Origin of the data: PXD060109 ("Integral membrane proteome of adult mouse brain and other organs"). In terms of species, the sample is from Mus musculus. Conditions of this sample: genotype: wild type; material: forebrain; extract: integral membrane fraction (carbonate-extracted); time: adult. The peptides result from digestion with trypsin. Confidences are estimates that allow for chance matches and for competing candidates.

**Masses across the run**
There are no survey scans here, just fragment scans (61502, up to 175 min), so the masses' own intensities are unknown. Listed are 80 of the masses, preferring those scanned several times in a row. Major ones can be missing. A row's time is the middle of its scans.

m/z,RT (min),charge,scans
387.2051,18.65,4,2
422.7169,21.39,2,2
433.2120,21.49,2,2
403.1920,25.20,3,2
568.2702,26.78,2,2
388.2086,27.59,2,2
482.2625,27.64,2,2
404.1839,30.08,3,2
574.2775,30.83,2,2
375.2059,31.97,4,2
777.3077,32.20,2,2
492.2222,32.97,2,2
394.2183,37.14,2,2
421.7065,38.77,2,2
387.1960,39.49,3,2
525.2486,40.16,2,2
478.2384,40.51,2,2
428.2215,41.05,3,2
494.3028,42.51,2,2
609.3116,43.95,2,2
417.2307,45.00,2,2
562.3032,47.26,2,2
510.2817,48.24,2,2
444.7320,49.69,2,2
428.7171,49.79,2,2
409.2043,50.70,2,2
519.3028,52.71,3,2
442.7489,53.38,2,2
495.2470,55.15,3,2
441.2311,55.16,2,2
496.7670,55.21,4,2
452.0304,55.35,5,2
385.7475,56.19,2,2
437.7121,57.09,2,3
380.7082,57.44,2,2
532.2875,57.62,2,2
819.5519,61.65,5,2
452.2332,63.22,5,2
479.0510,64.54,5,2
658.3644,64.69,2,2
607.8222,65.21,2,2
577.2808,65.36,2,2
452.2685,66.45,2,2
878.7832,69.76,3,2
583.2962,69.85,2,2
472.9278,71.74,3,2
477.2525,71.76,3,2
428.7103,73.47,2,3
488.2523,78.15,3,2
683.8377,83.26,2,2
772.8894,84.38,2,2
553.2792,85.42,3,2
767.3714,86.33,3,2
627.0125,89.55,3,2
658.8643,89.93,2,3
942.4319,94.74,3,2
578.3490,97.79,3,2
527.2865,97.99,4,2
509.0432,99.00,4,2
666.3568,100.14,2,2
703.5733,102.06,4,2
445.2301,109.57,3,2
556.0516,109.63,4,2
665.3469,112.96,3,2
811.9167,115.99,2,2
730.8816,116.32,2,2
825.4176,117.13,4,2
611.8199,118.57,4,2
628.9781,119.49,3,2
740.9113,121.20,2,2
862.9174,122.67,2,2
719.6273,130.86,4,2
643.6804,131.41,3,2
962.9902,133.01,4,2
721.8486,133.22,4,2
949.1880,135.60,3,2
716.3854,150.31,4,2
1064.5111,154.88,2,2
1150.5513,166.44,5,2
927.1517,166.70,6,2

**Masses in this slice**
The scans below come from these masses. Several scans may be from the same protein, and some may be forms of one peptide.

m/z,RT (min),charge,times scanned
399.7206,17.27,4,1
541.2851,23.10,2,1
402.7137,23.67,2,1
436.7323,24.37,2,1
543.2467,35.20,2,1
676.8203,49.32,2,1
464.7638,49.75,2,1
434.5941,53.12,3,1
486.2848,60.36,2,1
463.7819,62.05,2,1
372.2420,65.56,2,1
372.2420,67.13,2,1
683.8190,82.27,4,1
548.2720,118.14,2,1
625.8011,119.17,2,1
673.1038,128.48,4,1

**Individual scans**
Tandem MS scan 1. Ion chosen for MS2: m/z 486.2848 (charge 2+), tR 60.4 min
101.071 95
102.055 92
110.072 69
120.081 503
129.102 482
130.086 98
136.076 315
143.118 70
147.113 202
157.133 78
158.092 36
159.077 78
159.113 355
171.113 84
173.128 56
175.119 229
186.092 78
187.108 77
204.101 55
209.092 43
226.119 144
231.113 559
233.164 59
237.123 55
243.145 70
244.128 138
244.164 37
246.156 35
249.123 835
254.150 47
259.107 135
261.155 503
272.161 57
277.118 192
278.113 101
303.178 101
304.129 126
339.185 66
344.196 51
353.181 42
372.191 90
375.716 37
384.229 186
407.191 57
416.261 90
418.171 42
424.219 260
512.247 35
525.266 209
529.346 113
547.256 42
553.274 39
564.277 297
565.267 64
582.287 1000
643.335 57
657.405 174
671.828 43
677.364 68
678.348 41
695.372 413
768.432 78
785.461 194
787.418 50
Assignment: SVQQLIQR (confidence 90%)
Source protein: Xaa-Pro aminopeptidase 3 (Xpnpep3, B7ZMP1)
Fragment assignments:
101.071 95 imm Q
102.055 92 ?
110.072 69 ?
120.081 503 ?
129.102 482 ?
130.086 98 ?
136.076 315 ?
143.118 70 ?
147.113 202 ?
157.133 78 ?
158.092 36 y1-NH3
159.077 78 ?
159.113 355 a2
171.113 84 ?
173.128 56 ?
175.119 229 y1
186.092 78 ?
187.108 77 b2
204.101 55 ?
209.092 43 ?
226.119 144 ?
231.113 559 ?
233.164 59 ?
237.123 55 ?
243.145 70 ?
244.128 138 ?
244.164 37 ?
246.156 35 ?
249.123 835 ?
254.150 47 ?
259.107 135 ?
261.155 503 ?
272.161 57 ?
277.118 192 ?
278.113 101 ?
303.178 101 y2
304.129 126 ?
339.185 66 ?
344.196 51 ?
353.181 42 ?
372.191 90 ?
375.716 37 ?
384.229 186 ?
407.191 57 ?
416.261 90 y3
418.171 42 ?
424.219 260 ?
512.247 35 ?
525.266 209 ?
529.346 113 y4
547.256 42 ?
553.274 39 ?
564.277 297 ?
565.267 64 ?
582.287 1000 ?
643.335 57 ?
657.405 174 y5
671.828 43 ?
677.364 68 ?
678.348 41 ?
695.372 413 ?
768.432 78 y6-NH3
785.461 194 y6
787.418 50 ?
Probable co-eluting peptide: EFLGTYNK (2+), giving y1 147.113, y2 261.155, b2 277.118, y3 424.219, y4 525.266, y5 582.287, y6 695.372

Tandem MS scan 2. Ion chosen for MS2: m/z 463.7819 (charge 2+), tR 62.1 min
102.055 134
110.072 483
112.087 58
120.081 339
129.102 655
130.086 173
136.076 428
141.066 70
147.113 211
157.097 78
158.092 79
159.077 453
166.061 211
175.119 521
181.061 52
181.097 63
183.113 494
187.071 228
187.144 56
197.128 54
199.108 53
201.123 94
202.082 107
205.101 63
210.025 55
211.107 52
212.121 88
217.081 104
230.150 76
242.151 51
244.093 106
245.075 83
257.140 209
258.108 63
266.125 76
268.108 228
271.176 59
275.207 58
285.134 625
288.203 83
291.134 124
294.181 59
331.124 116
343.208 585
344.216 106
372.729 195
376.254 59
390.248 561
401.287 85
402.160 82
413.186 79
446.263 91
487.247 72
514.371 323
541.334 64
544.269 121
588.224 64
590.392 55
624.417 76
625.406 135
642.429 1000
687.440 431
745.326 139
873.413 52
Assignment: FHQLILR (confidence 99%)
Source protein: Ras-related protein M-Ras (Mras, O08989)
Fragment assignments:
102.055 134 ?
110.072 483 imm H
112.087 58 imm R-NH3
120.081 339 imm F
129.102 655 ?
130.086 173 ?
136.076 428 ?
141.066 70 ?
147.113 211 ?
157.097 78 ?
158.092 79 y1-NH3
159.077 453 ?
166.061 211 ?
175.119 521 y1
181.061 52 ?
181.097 63 ?
183.113 494 ?
187.071 228 ?
187.144 56 ?
197.128 54 ?
199.108 53 ?
201.123 94 ?
202.082 107 ?
205.101 63 ?
210.025 55 ?
211.107 52 ?
212.121 88 ?
217.081 104 ?
230.150 76 ?
242.151 51 ?
244.093 106 ?
245.075 83 ?
257.140 209 a2
258.108 63 ?
266.125 76 ?
268.108 228 ?
271.176 59 y2-NH3
275.207 58 ?
285.134 625 b2
288.203 83 y2
291.134 124 ?
294.181 59 ?
331.124 116 ?
343.208 585 ?
344.216 106 ?
372.729 195 ?
376.254 59 ?
390.248 561 y6^2
401.287 85 y3
402.160 82 ?
413.186 79 ?
446.263 91 ?
487.247 72 ?
514.371 323 y4
541.334 64 ?
544.269 121 ?
588.224 64 ?
590.392 55 ?
624.417 76 ?
625.406 135 y5-NH3
642.429 1000 y5
687.440 431 ?
745.326 139 ?
873.413 52 ?
Probable co-eluting peptide: DAASNEIPTLTKK (3+), giving y1 147.113, b2 187.071, b3 258.108, y2 275.207, y3 376.254, b6 588.224, y6 687.440

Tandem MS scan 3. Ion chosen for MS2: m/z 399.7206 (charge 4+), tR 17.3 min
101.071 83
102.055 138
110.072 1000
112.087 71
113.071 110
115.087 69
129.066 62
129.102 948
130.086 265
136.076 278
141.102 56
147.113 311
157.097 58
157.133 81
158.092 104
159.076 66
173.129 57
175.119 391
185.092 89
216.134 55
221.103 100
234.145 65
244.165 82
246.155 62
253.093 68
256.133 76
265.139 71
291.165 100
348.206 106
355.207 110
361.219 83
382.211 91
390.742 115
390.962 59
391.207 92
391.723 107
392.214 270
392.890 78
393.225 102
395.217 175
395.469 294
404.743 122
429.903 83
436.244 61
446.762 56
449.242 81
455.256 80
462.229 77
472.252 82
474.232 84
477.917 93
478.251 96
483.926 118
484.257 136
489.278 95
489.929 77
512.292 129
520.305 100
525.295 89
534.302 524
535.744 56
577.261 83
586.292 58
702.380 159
Assignment: RPRPTTVTTGHTGSK (confidence 99%)
Source protein: Calcium/calmodulin-dependent protein kinase type 1D (Camk1d, Q8BW96)
Fragment assignments:
101.071 83 ?
102.055 138 ?
110.072 1000 imm H
112.087 71 imm R-NH3
113.071 110 ?
115.087 69 ?
129.066 62 ?
129.102 948 y1-H2O
130.086 265 y1-NH3
136.076 278 ?
141.102 56 ?
147.113 311 y1
157.097 58 ?
157.133 81 ?
158.092 104 ?
159.076 66 int(TG)
173.129 57 ?
175.119 391 ?
185.092 89 ?
216.134 55 y2-H2O
221.103 100 ?
234.145 65 y2
244.165 82 ?
246.155 62 ?
253.093 68 ?
256.133 76 y5-H2O^2
265.139 71 y5^2
291.165 100 y3
348.206 106 ?
355.207 110 b6^2
361.219 83 ?
382.211 91 ?
390.742 115 ?
390.962 59 ?
391.207 92 ?
391.723 107 ?
392.214 270 y4
392.890 78 ?
393.225 102 ?
395.217 175 p-H2O^4
395.469 294 p-NH3^4
404.743 122 b7^2
429.903 83 ?
436.244 61 ?
446.762 56 ?
449.242 81 ?
455.256 80 ?
462.229 77 ?
472.252 82 ?
474.232 84 ?
477.917 93 ?
478.251 96 ?
483.926 118 b14^3
484.257 136 b14^3 M+1
489.278 95 ?
489.929 77 ?
512.292 129 ?
520.305 100 ?
525.295 89 b10-H2O^2
534.302 524 b10^2
535.744 56 ?
577.261 83 ?
586.292 58 y6
702.380 159 ?

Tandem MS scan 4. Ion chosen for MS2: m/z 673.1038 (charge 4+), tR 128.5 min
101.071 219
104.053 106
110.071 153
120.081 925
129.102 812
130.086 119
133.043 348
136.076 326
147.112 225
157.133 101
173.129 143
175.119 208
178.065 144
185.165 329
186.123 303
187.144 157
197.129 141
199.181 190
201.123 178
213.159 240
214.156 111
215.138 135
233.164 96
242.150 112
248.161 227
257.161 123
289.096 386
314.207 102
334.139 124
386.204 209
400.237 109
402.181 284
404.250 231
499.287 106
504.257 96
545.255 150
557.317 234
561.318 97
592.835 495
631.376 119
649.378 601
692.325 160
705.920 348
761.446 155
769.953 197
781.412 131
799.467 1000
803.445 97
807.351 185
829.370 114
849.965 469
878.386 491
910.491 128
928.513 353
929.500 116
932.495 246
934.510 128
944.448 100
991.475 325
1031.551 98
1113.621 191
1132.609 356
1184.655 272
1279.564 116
Assignment: SKEEAFDAIC(cam)QLIAGKEPANIGVTK (confidence 99%)
Source protein: Tubulin polymerization-promoting protein family member 3 (Tppp3, Q9CRB6)
Fragment assignments:
101.071 219 imm Q
104.053 106 ?
110.071 153 ?
120.081 925 imm F
129.102 812 y1-H2O
130.086 119 y1-NH3
133.043 348 imm C(cam)
136.076 326 ?
147.112 225 y1
157.133 101 ?
173.129 143 int(VT-CO)
175.119 208 ?
178.065 144 ?
185.165 329 ?
186.123 303 int(GK)
187.144 157 ?
197.129 141 ?
199.181 190 ?
201.123 178 int(VT)
213.159 240 ?
214.156 111 int(QL-CO)
215.138 135 ?
233.164 96 ?
242.150 112 int(QL)
248.161 227 y2
257.161 123 int(AGK)
289.096 386 int(C(cam)Q)
314.207 102 ?
334.139 124 int(AFD)
386.204 209 int(AGKE)
400.237 109 y8^2
402.181 284 int(IC(cam)Q)
404.250 231 y4
499.287 106 ?
504.257 96 ?
545.255 150 b5
557.317 234 y11^2
561.318 97 ?
592.835 495 y12^2
631.376 119 y6
649.378 601 y13^2
692.325 160 b6
705.920 348 y14^2
761.446 155 ?
769.953 197 y15^2
781.412 131 ?
799.467 1000 y8
803.445 97 ?
807.351 185 b7
829.370 114 ?
849.965 469 y16^2
878.386 491 b8
910.491 128 y9-H2O
928.513 353 y9
929.500 116 ?
932.495 246 ?
934.510 128 ?
944.448 100 ?
991.475 325 b9
1031.551 98 ?
1113.621 191 y11
1132.609 356 ?
1184.655 272 y12
1279.564 116 b11

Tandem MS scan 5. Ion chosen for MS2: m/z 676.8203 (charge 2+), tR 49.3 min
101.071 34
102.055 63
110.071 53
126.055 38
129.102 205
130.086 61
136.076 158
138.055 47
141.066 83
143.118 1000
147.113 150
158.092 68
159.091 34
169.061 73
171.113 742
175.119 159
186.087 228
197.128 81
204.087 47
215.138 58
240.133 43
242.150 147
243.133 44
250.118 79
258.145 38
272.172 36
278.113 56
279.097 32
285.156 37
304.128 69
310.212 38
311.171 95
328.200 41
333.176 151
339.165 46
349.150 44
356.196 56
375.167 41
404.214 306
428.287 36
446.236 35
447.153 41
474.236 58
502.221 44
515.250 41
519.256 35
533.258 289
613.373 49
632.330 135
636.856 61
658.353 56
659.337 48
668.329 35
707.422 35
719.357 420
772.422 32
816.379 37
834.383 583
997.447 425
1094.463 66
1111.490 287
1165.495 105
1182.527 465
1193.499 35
Assignment: AVANYDSVEAGEK (confidence 99%)
Source protein: Peroxisomal multifunctional enzyme type 2 (Hsd17b4, P51660)
Fragment assignments:
101.071 34 ?
102.055 63 imm E
110.071 53 ?
126.055 38 ?
129.102 205 y1-H2O
130.086 61 y1-NH3
136.076 158 imm Y
138.055 47 ?
141.066 83 ?
143.118 1000 a2
147.113 150 y1
158.092 68 int(AN-CO)
159.091 34 ?
169.061 73 ?
171.113 742 b2
175.119 159 ?
186.087 228 int(AN)
197.128 81 ?
204.087 47 ?
215.138 58 ?
240.133 43 ?
242.150 147 b3
243.133 44 ?
250.118 79 int(NY-CO)
258.145 38 y2-H2O
272.172 36 ?
278.113 56 int(NY)
279.097 32 int(YD)
285.156 37 int(VAN)
304.128 69 ?
310.212 38 ?
311.171 95 ?
328.200 41 a4
333.176 151 y3
339.165 46 b4-NH3
349.150 44 int(ANY)
356.196 56 b4
375.167 41 ?
404.214 306 y4
428.287 36 ?
446.236 35 ?
447.153 41 ?
474.236 58 ?
502.221 44 ?
515.250 41 y5-H2O
519.256 35 b5
533.258 289 y5
613.373 49 ?
632.330 135 y6
636.856 61 ?
658.353 56 ?
659.337 48 ?
668.329 35 ?
707.422 35 ?
719.357 420 y7
772.422 32 ?
816.379 37 y8-H2O
834.383 583 y8
997.447 425 y9
1094.463 66 y10-NH3
1111.490 287 y10
1165.495 105 y11-NH3
1182.527 465 y11
1193.499 35 ?

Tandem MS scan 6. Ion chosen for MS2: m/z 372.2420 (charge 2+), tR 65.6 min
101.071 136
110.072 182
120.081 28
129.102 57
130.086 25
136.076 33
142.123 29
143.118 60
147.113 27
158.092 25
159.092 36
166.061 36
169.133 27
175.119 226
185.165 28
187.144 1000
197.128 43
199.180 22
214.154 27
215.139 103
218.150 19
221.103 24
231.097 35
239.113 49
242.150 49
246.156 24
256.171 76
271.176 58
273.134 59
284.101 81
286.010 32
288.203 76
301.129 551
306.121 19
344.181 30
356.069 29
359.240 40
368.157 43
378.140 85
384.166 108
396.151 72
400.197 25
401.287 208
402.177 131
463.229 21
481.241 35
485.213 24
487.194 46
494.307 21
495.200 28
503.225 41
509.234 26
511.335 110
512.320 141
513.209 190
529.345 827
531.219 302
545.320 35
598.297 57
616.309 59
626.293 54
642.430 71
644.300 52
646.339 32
Assignment: TIGILAR (confidence 30%)
Fragment assignments:
101.071 136 ?
110.072 182 ?
120.081 28 ?
129.102 57 ?
130.086 25 ?
136.076 33 ?
142.123 29 ?
143.118 60 ?
147.113 27 ?
158.092 25 y1-NH3
159.092 36 ?
166.061 36 ?
169.133 27 ?
175.119 226 y1
185.165 28 ?
187.144 1000 a2
197.128 43 b2-H2O
199.180 22 ?
214.154 27 ?
215.139 103 b2
218.150 19 ?
221.103 24 ?
231.097 35 ?
239.113 49 ?
242.150 49 ?
246.156 24 y2
256.171 76 ?
271.176 58 ?
273.134 59 ?
284.101 81 ?
286.010 32 ?
288.203 76 ?
301.129 551 ?
306.121 19 ?
344.181 30 ?
356.069 29 ?
359.240 40 y3
368.157 43 ?
378.140 85 ?
384.166 108 ?
396.151 72 ?
400.197 25 ?
401.287 208 ?
402.177 131 ?
463.229 21 ?
481.241 35 ?
485.213 24 ?
487.194 46 ?
494.307 21 ?
495.200 28 ?
503.225 41 ?
509.234 26 ?
511.335 110 ?
512.320 141 y5-NH3
513.209 190 ?
529.345 827 y5
531.219 302 ?
545.320 35 ?
598.297 57 ?
616.309 59 ?
626.293 54 ?
642.430 71 y6
644.300 52 ?
646.339 32 ?

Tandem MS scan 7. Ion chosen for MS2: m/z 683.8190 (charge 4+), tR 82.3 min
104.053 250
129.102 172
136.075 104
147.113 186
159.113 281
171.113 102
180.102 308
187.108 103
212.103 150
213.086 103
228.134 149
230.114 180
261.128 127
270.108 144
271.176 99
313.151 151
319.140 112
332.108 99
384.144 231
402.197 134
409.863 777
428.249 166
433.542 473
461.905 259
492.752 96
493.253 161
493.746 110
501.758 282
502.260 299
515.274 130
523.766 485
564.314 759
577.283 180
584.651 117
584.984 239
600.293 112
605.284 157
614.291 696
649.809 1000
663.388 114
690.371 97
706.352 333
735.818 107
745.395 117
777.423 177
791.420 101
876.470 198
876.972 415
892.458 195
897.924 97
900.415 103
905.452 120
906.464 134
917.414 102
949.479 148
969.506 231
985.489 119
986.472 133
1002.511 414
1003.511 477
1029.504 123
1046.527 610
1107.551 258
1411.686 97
Assignment: unidentified

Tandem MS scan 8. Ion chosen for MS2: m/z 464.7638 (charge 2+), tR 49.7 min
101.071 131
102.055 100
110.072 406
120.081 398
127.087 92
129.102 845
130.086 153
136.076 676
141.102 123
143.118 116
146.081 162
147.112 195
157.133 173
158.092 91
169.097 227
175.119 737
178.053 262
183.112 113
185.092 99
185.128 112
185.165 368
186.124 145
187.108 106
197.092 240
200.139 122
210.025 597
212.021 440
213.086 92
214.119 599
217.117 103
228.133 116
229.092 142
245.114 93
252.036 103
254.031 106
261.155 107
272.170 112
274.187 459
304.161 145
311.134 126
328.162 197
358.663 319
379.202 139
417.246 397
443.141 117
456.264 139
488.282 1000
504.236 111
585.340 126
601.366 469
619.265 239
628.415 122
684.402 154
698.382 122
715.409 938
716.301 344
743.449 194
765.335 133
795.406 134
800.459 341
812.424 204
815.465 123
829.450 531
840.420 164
Assignment: VNNLALER (confidence 99%)
Source protein: BMP/retinoic acid-inducible neural-specific protein 2 (Brinp2, Q6DFY8)
Fragment assignments:
101.071 131 ?
102.055 100 imm E
110.072 406 ?
120.081 398 ?
127.087 92 ?
129.102 845 ?
130.086 153 ?
136.076 676 ?
141.102 123 ?
143.118 116 ?
146.081 162 ?
147.112 195 ?
157.133 173 ?
158.092 91 y1-NH3
169.097 227 ?
175.119 737 y1
178.053 262 ?
183.112 113 ?
185.092 99 ?
185.128 112 ?
185.165 368 ?
186.124 145 a2
187.108 106 ?
197.092 240 b2-NH3
200.139 122 ?
210.025 597 ?
212.021 440 ?
213.086 92 ?
214.119 599 b2
217.117 103 ?
228.133 116 ?
229.092 142 ?
245.114 93 ?
252.036 103 ?
254.031 106 ?
261.155 107 ?
272.170 112 ?
274.187 459 ?
304.161 145 y2
311.134 126 b3-NH3
328.162 197 b3
358.663 319 ?
379.202 139 ?
417.246 397 y3
443.141 117 ?
456.264 139 ?
488.282 1000 y4
504.236 111 ?
585.340 126 ?
601.366 469 y5
619.265 239 ?
628.415 122 ?
684.402 154 ?
698.382 122 y6-NH3
715.409 938 y6
716.301 344 ?
743.449 194 ?
765.335 133 ?
795.406 134 ?
800.459 341 ?
812.424 204 y7-NH3
815.465 123 ?
829.450 531 y7
840.420 164 ?

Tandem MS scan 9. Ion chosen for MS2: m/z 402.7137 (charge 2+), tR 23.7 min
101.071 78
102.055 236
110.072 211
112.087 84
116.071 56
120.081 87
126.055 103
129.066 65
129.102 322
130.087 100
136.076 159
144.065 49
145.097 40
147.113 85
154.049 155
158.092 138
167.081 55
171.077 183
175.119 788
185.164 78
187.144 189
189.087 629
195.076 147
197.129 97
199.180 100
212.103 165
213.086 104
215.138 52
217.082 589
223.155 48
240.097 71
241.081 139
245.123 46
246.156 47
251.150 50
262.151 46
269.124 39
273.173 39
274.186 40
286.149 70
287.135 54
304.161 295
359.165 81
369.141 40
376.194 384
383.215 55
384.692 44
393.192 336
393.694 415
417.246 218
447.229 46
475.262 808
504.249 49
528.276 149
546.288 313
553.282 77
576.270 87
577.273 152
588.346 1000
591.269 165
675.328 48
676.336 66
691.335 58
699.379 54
Assignment: SEIVNSR (confidence 99%)
Source protein: Transmembrane protein 43 (Tmem43, Q9DBS1)
Fragment assignments:
101.071 78 ?
102.055 236 imm E
110.072 211 ?
112.087 84 imm R-NH3
116.071 56 ?
120.081 87 ?
126.055 103 ?
129.066 65 ?
129.102 322 ?
130.087 100 ?
136.076 159 ?
144.065 49 ?
145.097 40 ?
147.113 85 ?
154.049 155 ?
158.092 138 y1-NH3
167.081 55 ?
171.077 183 ?
175.119 788 y1
185.164 78 ?
187.144 189 ?
189.087 629 a2
195.076 147 ?
197.129 97 ?
199.180 100 ?
212.103 165 ?
213.086 104 ?
215.138 52 ?
217.082 589 b2
223.155 48 ?
240.097 71 ?
241.081 139 ?
245.123 46 y2-NH3
246.156 47 ?
251.150 50 ?
262.151 46 y2
269.124 39 ?
273.173 39 ?
274.186 40 ?
286.149 70 ?
287.135 54 ?
304.161 295 ?
359.165 81 y3-NH3
369.141 40 ?
376.194 384 y3
383.215 55 ?
384.692 44 ?
393.192 336 ?
393.694 415 ?
417.246 218 ?
447.229 46 ?
475.262 808 y4
504.249 49 ?
528.276 149 ?
546.288 313 ?
553.282 77 ?
576.270 87 ?
577.273 152 ?
588.346 1000 y5
591.269 165 ?
675.328 48 ?
676.336 66 ?
691.335 58 ?
699.379 54 y6-H2O

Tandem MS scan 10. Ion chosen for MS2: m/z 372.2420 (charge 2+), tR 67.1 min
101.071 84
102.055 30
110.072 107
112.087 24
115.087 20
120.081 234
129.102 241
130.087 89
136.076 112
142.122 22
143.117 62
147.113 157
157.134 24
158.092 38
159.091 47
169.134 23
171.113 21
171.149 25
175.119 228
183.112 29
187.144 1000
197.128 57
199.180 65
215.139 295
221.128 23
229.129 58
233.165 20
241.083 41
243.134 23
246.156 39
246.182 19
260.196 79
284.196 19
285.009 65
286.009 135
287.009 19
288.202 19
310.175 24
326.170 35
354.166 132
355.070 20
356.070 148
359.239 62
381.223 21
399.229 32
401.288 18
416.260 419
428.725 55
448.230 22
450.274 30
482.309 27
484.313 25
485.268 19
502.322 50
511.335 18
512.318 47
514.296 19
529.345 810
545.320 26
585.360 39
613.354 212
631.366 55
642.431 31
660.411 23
Assignment: TLIGLAR (confidence 90%)
Fragment assignments:
101.071 84 ?
102.055 30 ?
110.072 107 ?
112.087 24 imm R-NH3
115.087 20 ?
120.081 234 ?
129.102 241 ?
130.087 89 ?
136.076 112 ?
142.122 22 ?
143.117 62 int(IG-CO)
147.113 157 ?
157.134 24 ?
158.092 38 y1-NH3
159.091 47 ?
169.134 23 ?
171.113 21 int(IG)
171.149 25 ?
175.119 228 y1
183.112 29 ?
187.144 1000 a2
197.128 57 b2-H2O
199.180 65 ?
215.139 295 b2
221.128 23 ?
229.129 58 y2-NH3
233.165 20 ?
241.083 41 ?
243.134 23 ?
246.156 39 y2
246.182 19 ?
260.196 79 ?
284.196 19 int(LIG)
285.009 65 ?
286.009 135 ?
287.009 19 ?
288.202 19 ?
310.175 24 ?
326.170 35 ?
354.166 132 ?
355.070 20 ?
356.070 148 ?
359.239 62 y3
381.223 21 ?
399.229 32 ?
401.288 18 ?
416.260 419 y4
428.725 55 ?
448.230 22 ?
450.274 30 ?
482.309 27 ?
484.313 25 ?
485.268 19 ?
502.322 50 ?
511.335 18 ?
512.318 47 y5-NH3
514.296 19 ?
529.345 810 y5
545.320 26 ?
585.360 39 ?
613.354 212 ?
631.366 55 ?
642.431 31 y6
660.411 23 ?

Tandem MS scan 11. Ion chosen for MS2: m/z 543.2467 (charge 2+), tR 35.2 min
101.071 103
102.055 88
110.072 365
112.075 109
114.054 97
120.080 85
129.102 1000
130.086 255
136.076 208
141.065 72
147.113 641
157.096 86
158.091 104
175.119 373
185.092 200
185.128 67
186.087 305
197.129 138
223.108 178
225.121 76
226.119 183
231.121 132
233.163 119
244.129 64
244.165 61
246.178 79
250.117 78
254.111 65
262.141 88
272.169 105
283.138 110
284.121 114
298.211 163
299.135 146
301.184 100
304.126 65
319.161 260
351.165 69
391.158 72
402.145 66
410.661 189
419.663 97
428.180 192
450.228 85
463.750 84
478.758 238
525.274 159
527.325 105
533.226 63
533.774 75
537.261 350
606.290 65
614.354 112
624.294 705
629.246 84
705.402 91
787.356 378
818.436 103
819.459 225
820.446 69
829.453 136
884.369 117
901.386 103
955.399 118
Assignment: (ac)-AANYSSTSSR (confidence 99%)
Source protein: Transmembrane protein 43 (Tmem43, Q9DBS1)
Fragment assignments:
101.071 103 ?
102.055 88 ?
110.072 365 ?
112.075 109 ?
114.054 97 b1
120.080 85 ?
129.102 1000 ?
130.086 255 ?
136.076 208 imm Y
141.065 72 ?
147.113 641 ?
157.096 86 a2
158.091 104 y1-NH3
175.119 373 y1
185.092 200 b2
185.128 67 ?
186.087 305 ?
197.129 138 ?
223.108 178 ?
225.121 76 ?
226.119 183 ?
231.121 132 ?
233.163 119 ?
244.129 64 ?
244.165 61 ?
246.178 79 ?
250.117 78 ?
254.111 65 ?
262.141 88 ?
272.169 105 ?
283.138 110 ?
284.121 114 ?
298.211 163 ?
299.135 146 b3
301.184 100 ?
304.126 65 ?
319.161 260 ?
351.165 69 ?
391.158 72 ?
402.145 66 ?
410.661 189 ?
419.663 97 ?
428.180 192 ?
450.228 85 y4
463.750 84 ?
478.758 238 ?
525.274 159 ?
527.325 105 ?
533.226 63 ?
533.774 75 ?
537.261 350 y5
606.290 65 y6-H2O
614.354 112 ?
624.294 705 y6
629.246 84 ?
705.402 91 ?
787.356 378 y7
818.436 103 ?
819.459 225 ?
820.446 69 ?
829.453 136 ?
884.369 117 y8-NH3
901.386 103 ?
955.399 118 y9-NH3

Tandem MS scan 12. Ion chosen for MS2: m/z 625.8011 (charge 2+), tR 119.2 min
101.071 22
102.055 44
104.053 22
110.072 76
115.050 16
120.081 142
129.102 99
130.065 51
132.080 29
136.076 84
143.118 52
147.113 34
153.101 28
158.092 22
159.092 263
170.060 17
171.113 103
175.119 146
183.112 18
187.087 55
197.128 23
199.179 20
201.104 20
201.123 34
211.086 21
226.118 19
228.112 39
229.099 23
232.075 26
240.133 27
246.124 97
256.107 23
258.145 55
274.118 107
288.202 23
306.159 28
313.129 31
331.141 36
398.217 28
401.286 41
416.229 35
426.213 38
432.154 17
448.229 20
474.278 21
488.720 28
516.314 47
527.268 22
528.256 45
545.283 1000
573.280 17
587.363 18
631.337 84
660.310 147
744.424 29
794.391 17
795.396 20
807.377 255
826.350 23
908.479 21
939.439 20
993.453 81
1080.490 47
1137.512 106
Assignment: LGSWFDPSWR (confidence 99%)
Source protein: BMP/retinoic acid-inducible neural-specific protein 2 (Brinp2, Q6DFY8)
Fragment assignments:
101.071 22 ?
102.055 44 ?
104.053 22 ?
110.072 76 ?
115.050 16 ?
120.081 142 imm F
129.102 99 ?
130.065 51 ?
132.080 29 ?
136.076 84 ?
143.118 52 a2
147.113 34 ?
153.101 28 b2-H2O
158.092 22 y1-NH3
159.092 263 imm W
170.060 17 ?
171.113 103 b2
175.119 146 y1
183.112 18 ?
187.087 55 ?
197.128 23 ?
199.179 20 ?
201.104 20 ?
201.123 34 ?
211.086 21 ?
226.118 19 ?
228.112 39 ?
229.099 23 ?
232.075 26 ?
240.133 27 b3-H2O
246.124 97 int(SW-CO)
256.107 23 int(SW-H2O)
258.145 55 b3
274.118 107 int(SW)
288.202 23 ?
306.159 28 ?
313.129 31 int(GSW-H2O)
331.141 36 int(GSW)
398.217 28 ?
401.286 41 ?
416.229 35 ?
426.213 38 b4-H2O
432.154 17 ?
448.229 20 y3
474.278 21 ?
488.720 28 y7-NH3^2
516.314 47 ?
527.268 22 y4-H2O
528.256 45 y4-NH3
545.283 1000 y4
573.280 17 b5-H2O
587.363 18 ?
631.337 84 ?
660.310 147 y5
744.424 29 ?
794.391 17 ?
795.396 20 ?
807.377 255 y6
826.350 23 ?
908.479 21 ?
939.439 20 ?
993.453 81 y7
1080.490 47 y8
1137.512 106 y9

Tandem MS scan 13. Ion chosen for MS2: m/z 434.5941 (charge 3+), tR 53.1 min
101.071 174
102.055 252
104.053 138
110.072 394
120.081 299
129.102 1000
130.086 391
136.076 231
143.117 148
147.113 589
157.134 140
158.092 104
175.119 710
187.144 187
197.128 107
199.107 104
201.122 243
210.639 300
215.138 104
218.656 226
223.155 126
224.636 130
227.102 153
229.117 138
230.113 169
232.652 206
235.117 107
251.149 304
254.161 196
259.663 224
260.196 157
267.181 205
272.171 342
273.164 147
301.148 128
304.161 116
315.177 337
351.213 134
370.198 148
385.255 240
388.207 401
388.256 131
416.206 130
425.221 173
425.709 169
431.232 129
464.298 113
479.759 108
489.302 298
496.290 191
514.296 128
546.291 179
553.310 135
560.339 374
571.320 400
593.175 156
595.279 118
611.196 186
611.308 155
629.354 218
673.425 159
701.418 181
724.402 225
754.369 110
Assignment: LHHIQIATGAIK (confidence 99%)
Source protein: BMP/retinoic acid-inducible neural-specific protein 2 (Brinp2, Q6DFY8)
Fragment assignments:
101.071 174 imm Q
102.055 252 ?
104.053 138 ?
110.072 394 imm H
120.081 299 ?
129.102 1000 y1-H2O
130.086 391 y1-NH3
136.076 231 ?
143.117 148 ?
147.113 589 y1
157.134 140 ?
158.092 104 ?
175.119 710 ?
187.144 187 ?
197.128 107 ?
199.107 104 ?
201.122 243 ?
210.639 300 ?
215.138 104 ?
218.656 226 ?
223.155 126 a2
224.636 130 ?
227.102 153 ?
229.117 138 ?
230.113 169 int(ATG)
232.652 206 ?
235.117 107 ?
251.149 304 b2
254.161 196 ?
259.663 224 ?
260.196 157 y2
267.181 205 ?
272.171 342 ?
273.164 147 ?
301.148 128 int(ATGA)
304.161 116 ?
315.177 337 b5^2
351.213 134 y10^3
370.198 148 b3-H2O
385.255 240 ?
388.207 401 b3
388.256 131 y4
416.206 130 ?
425.221 173 ?
425.709 169 ?
431.232 129 ?
464.298 113 ?
479.759 108 ?
489.302 298 y5
496.290 191 ?
514.296 128 ?
546.291 179 ?
553.310 135 ?
560.339 374 y6
571.320 400 ?
593.175 156 ?
595.279 118 ?
611.196 186 ?
611.308 155 ?
629.354 218 b5
673.425 159 y7
701.418 181 ?
724.402 225 ?
754.369 110 ?

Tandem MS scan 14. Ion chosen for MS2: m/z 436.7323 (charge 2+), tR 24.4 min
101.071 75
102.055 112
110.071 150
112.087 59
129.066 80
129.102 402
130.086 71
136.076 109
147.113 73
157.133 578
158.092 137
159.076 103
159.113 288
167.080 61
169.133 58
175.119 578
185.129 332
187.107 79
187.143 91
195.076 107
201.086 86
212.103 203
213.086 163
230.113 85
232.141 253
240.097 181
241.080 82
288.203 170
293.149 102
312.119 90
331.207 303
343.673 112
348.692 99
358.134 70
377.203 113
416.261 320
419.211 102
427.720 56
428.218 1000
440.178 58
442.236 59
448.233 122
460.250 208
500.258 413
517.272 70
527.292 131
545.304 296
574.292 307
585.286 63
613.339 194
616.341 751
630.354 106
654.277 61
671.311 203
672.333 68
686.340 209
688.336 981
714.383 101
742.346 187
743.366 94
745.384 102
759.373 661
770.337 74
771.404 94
Assignment: LANNEVGR (confidence 99%)
Source protein: BMP/retinoic acid-inducible neural-specific protein 2 (Brinp2, Q6DFY8)
Fragment assignments:
101.071 75 ?
102.055 112 imm E
110.071 150 ?
112.087 59 imm R-NH3
129.066 80 ?
129.102 402 ?
130.086 71 ?
136.076 109 ?
147.113 73 ?
157.133 578 a2
158.092 137 y1-NH3
159.076 103 ?
159.113 288 ?
167.080 61 ?
169.133 58 ?
175.119 578 y1
185.129 332 b2
187.107 79 ?
187.143 91 ?
195.076 107 ?
201.086 86 ?
212.103 203 ?
213.086 163 ?
230.113 85 ?
232.141 253 y2
240.097 181 ?
241.080 82 ?
288.203 170 ?
293.149 102 ?
312.119 90 ?
331.207 303 y3
343.673 112 ?
348.692 99 ?
358.134 70 int(NNE)
377.203 113 ?
416.261 320 ?
419.211 102 ?
427.720 56 p-H2O^2
428.218 1000 p-NH3^2
440.178 58 ?
442.236 59 y4-H2O
448.233 122 ?
460.250 208 y4
500.258 413 ?
517.272 70 ?
527.292 131 ?
545.304 296 ?
574.292 307 y5
585.286 63 ?
613.339 194 ?
616.341 751 ?
630.354 106 ?
654.277 61 ?
671.311 203 y6-NH3
672.333 68 ?
686.340 209 ?
688.336 981 y6
714.383 101 ?
742.346 187 y7-NH3
743.366 94 ?
745.384 102 ?
759.373 661 y7
770.337 74 ?
771.404 94 ?

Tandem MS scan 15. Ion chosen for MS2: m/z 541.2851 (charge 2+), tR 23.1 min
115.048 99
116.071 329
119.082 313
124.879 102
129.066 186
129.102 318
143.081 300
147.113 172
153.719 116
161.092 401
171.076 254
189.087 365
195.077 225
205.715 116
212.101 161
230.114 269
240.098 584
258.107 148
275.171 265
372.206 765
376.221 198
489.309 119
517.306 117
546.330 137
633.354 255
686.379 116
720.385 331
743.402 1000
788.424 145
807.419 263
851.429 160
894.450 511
Assignment: (pyro)-QQVPEKNQK (confidence 99%)
Source protein: Ras-related protein M-Ras (Mras, O08989)
Fragment assignments:
115.048 99 ?
116.071 329 ?
119.082 313 ?
124.879 102 ?
129.066 186 ?
129.102 318 y1-H2O
143.081 300 ?
147.113 172 y1
153.719 116 ?
161.092 401 ?
171.076 254 ?
189.087 365 ?
195.077 225 ?
205.715 116 ?
212.101 161 a2
230.114 269 ?
240.098 584 b2
258.107 148 ?
275.171 265 y2
372.206 765 y6^2
376.221 198 ?
489.309 119 ?
517.306 117 y4
546.330 137 ?
633.354 255 ?
686.379 116 ?
720.385 331 ?
743.402 1000 y6
788.424 145 ?
807.419 263 ?
851.429 160 ?
894.450 511 ?

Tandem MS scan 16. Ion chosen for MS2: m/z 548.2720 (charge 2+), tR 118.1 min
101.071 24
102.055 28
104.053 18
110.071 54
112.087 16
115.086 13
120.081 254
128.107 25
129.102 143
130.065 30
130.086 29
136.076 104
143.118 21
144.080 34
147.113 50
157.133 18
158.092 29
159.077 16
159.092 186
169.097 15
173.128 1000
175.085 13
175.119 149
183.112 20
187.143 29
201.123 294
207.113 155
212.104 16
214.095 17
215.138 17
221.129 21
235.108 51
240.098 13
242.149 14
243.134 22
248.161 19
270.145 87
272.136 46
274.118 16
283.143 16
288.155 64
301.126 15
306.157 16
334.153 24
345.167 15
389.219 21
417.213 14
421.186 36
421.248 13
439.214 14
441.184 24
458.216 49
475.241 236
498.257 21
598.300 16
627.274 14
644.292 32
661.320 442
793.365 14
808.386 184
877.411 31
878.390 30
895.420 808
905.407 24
Assignment: SLSFWWNR (confidence 98%)
Source protein: BMP/retinoic acid-inducible neural-specific protein 2 (Brinp2, Q6DFY8)
Fragment assignments:
101.071 24 ?
102.055 28 ?
104.053 18 ?
110.071 54 ?
112.087 16 imm R-NH3
115.086 13 ?
120.081 254 imm F
128.107 25 ?
129.102 143 ?
130.065 30 ?
130.086 29 ?
136.076 104 ?
143.118 21 ?
144.080 34 ?
147.113 50 ?
157.133 18 ?
158.092 29 y1-NH3
159.077 16 ?
159.092 186 imm W
169.097 15 ?
173.128 1000 a2
175.085 13 ?
175.119 149 y1
183.112 20 b2-H2O
187.143 29 ?
201.123 294 b2
207.113 155 int(SF-CO)
212.104 16 ?
214.095 17 ?
215.138 17 ?
221.129 21 ?
235.108 51 int(SF)
240.098 13 ?
242.149 14 ?
243.134 22 ?
248.161 19 ?
270.145 87 b3-H2O
272.136 46 y2-NH3
274.118 16 ?
283.143 16 ?
288.155 64 b3
301.126 15 int(WN)
306.157 16 int(FW-CO)
334.153 24 int(FW)
345.167 15 ?
389.219 21 ?
417.213 14 b4-H2O
421.186 36 int(SFW)
421.248 13 ?
439.214 14 ?
441.184 24 ?
458.216 49 y3-NH3
475.241 236 y3
498.257 21 ?
598.300 16 ?
627.274 14 ?
644.292 32 y4-NH3
661.320 442 y4
793.365 14 ?
808.386 184 y5
877.411 31 y6-H2O
878.390 30 y6-NH3
895.420 808 y6
905.407 24 ?

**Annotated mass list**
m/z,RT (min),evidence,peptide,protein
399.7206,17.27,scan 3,RPRPTTVTTGHTGSK,Camk1d
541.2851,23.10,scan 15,(pyro)-QQVPEKNQK,Mras
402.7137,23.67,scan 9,SEIVNSR,Tmem43
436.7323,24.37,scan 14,LANNEVGR,Brinp2
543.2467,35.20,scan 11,(ac)-AANYSSTSSR,Tmem43
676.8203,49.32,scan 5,AVANYDSVEAGEK,Hsd17b4
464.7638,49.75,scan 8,VNNLALER,Brinp2
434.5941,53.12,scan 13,LHHIQIATGAIK,Brinp2
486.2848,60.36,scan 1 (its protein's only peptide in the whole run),SVQQLIQR,Xpnpep3 (rests on one peptide)
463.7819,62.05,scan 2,FHQLILR,Mras
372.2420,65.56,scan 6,TIGILAR (only a guess),-
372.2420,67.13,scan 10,TLIGLAR,-
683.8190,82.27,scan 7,unknown,-
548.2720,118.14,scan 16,SLSFWWNR,Brinp2
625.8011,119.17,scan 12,LGSWFDPSWR,Brinp2
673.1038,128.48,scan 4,SKEEAFDAIC(cam)QLIAGKEPANIGVTK,Tppp3

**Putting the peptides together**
- Scans 2 and 15: 2 peptides of Ras-related protein M-Ras (Mras, O08989). These scans cover residues 106-112 and 177-185 of its 208 residues.
- Scans 8, 12, 13, 14 and 16: 5 peptides of BMP/retinoic acid-inducible neural-specific protein 2 (Brinp2, Q6DFY8). These scans cover residues 97-104, 212-223, 413-420, 538-547 and 751-758 of its 783 residues.
- Scans 9 and 11: 2 peptides of Transmembrane protein 43 (Tmem43, Q9DBS1). These scans cover residues 2-11 and 153-159 of its 400 residues.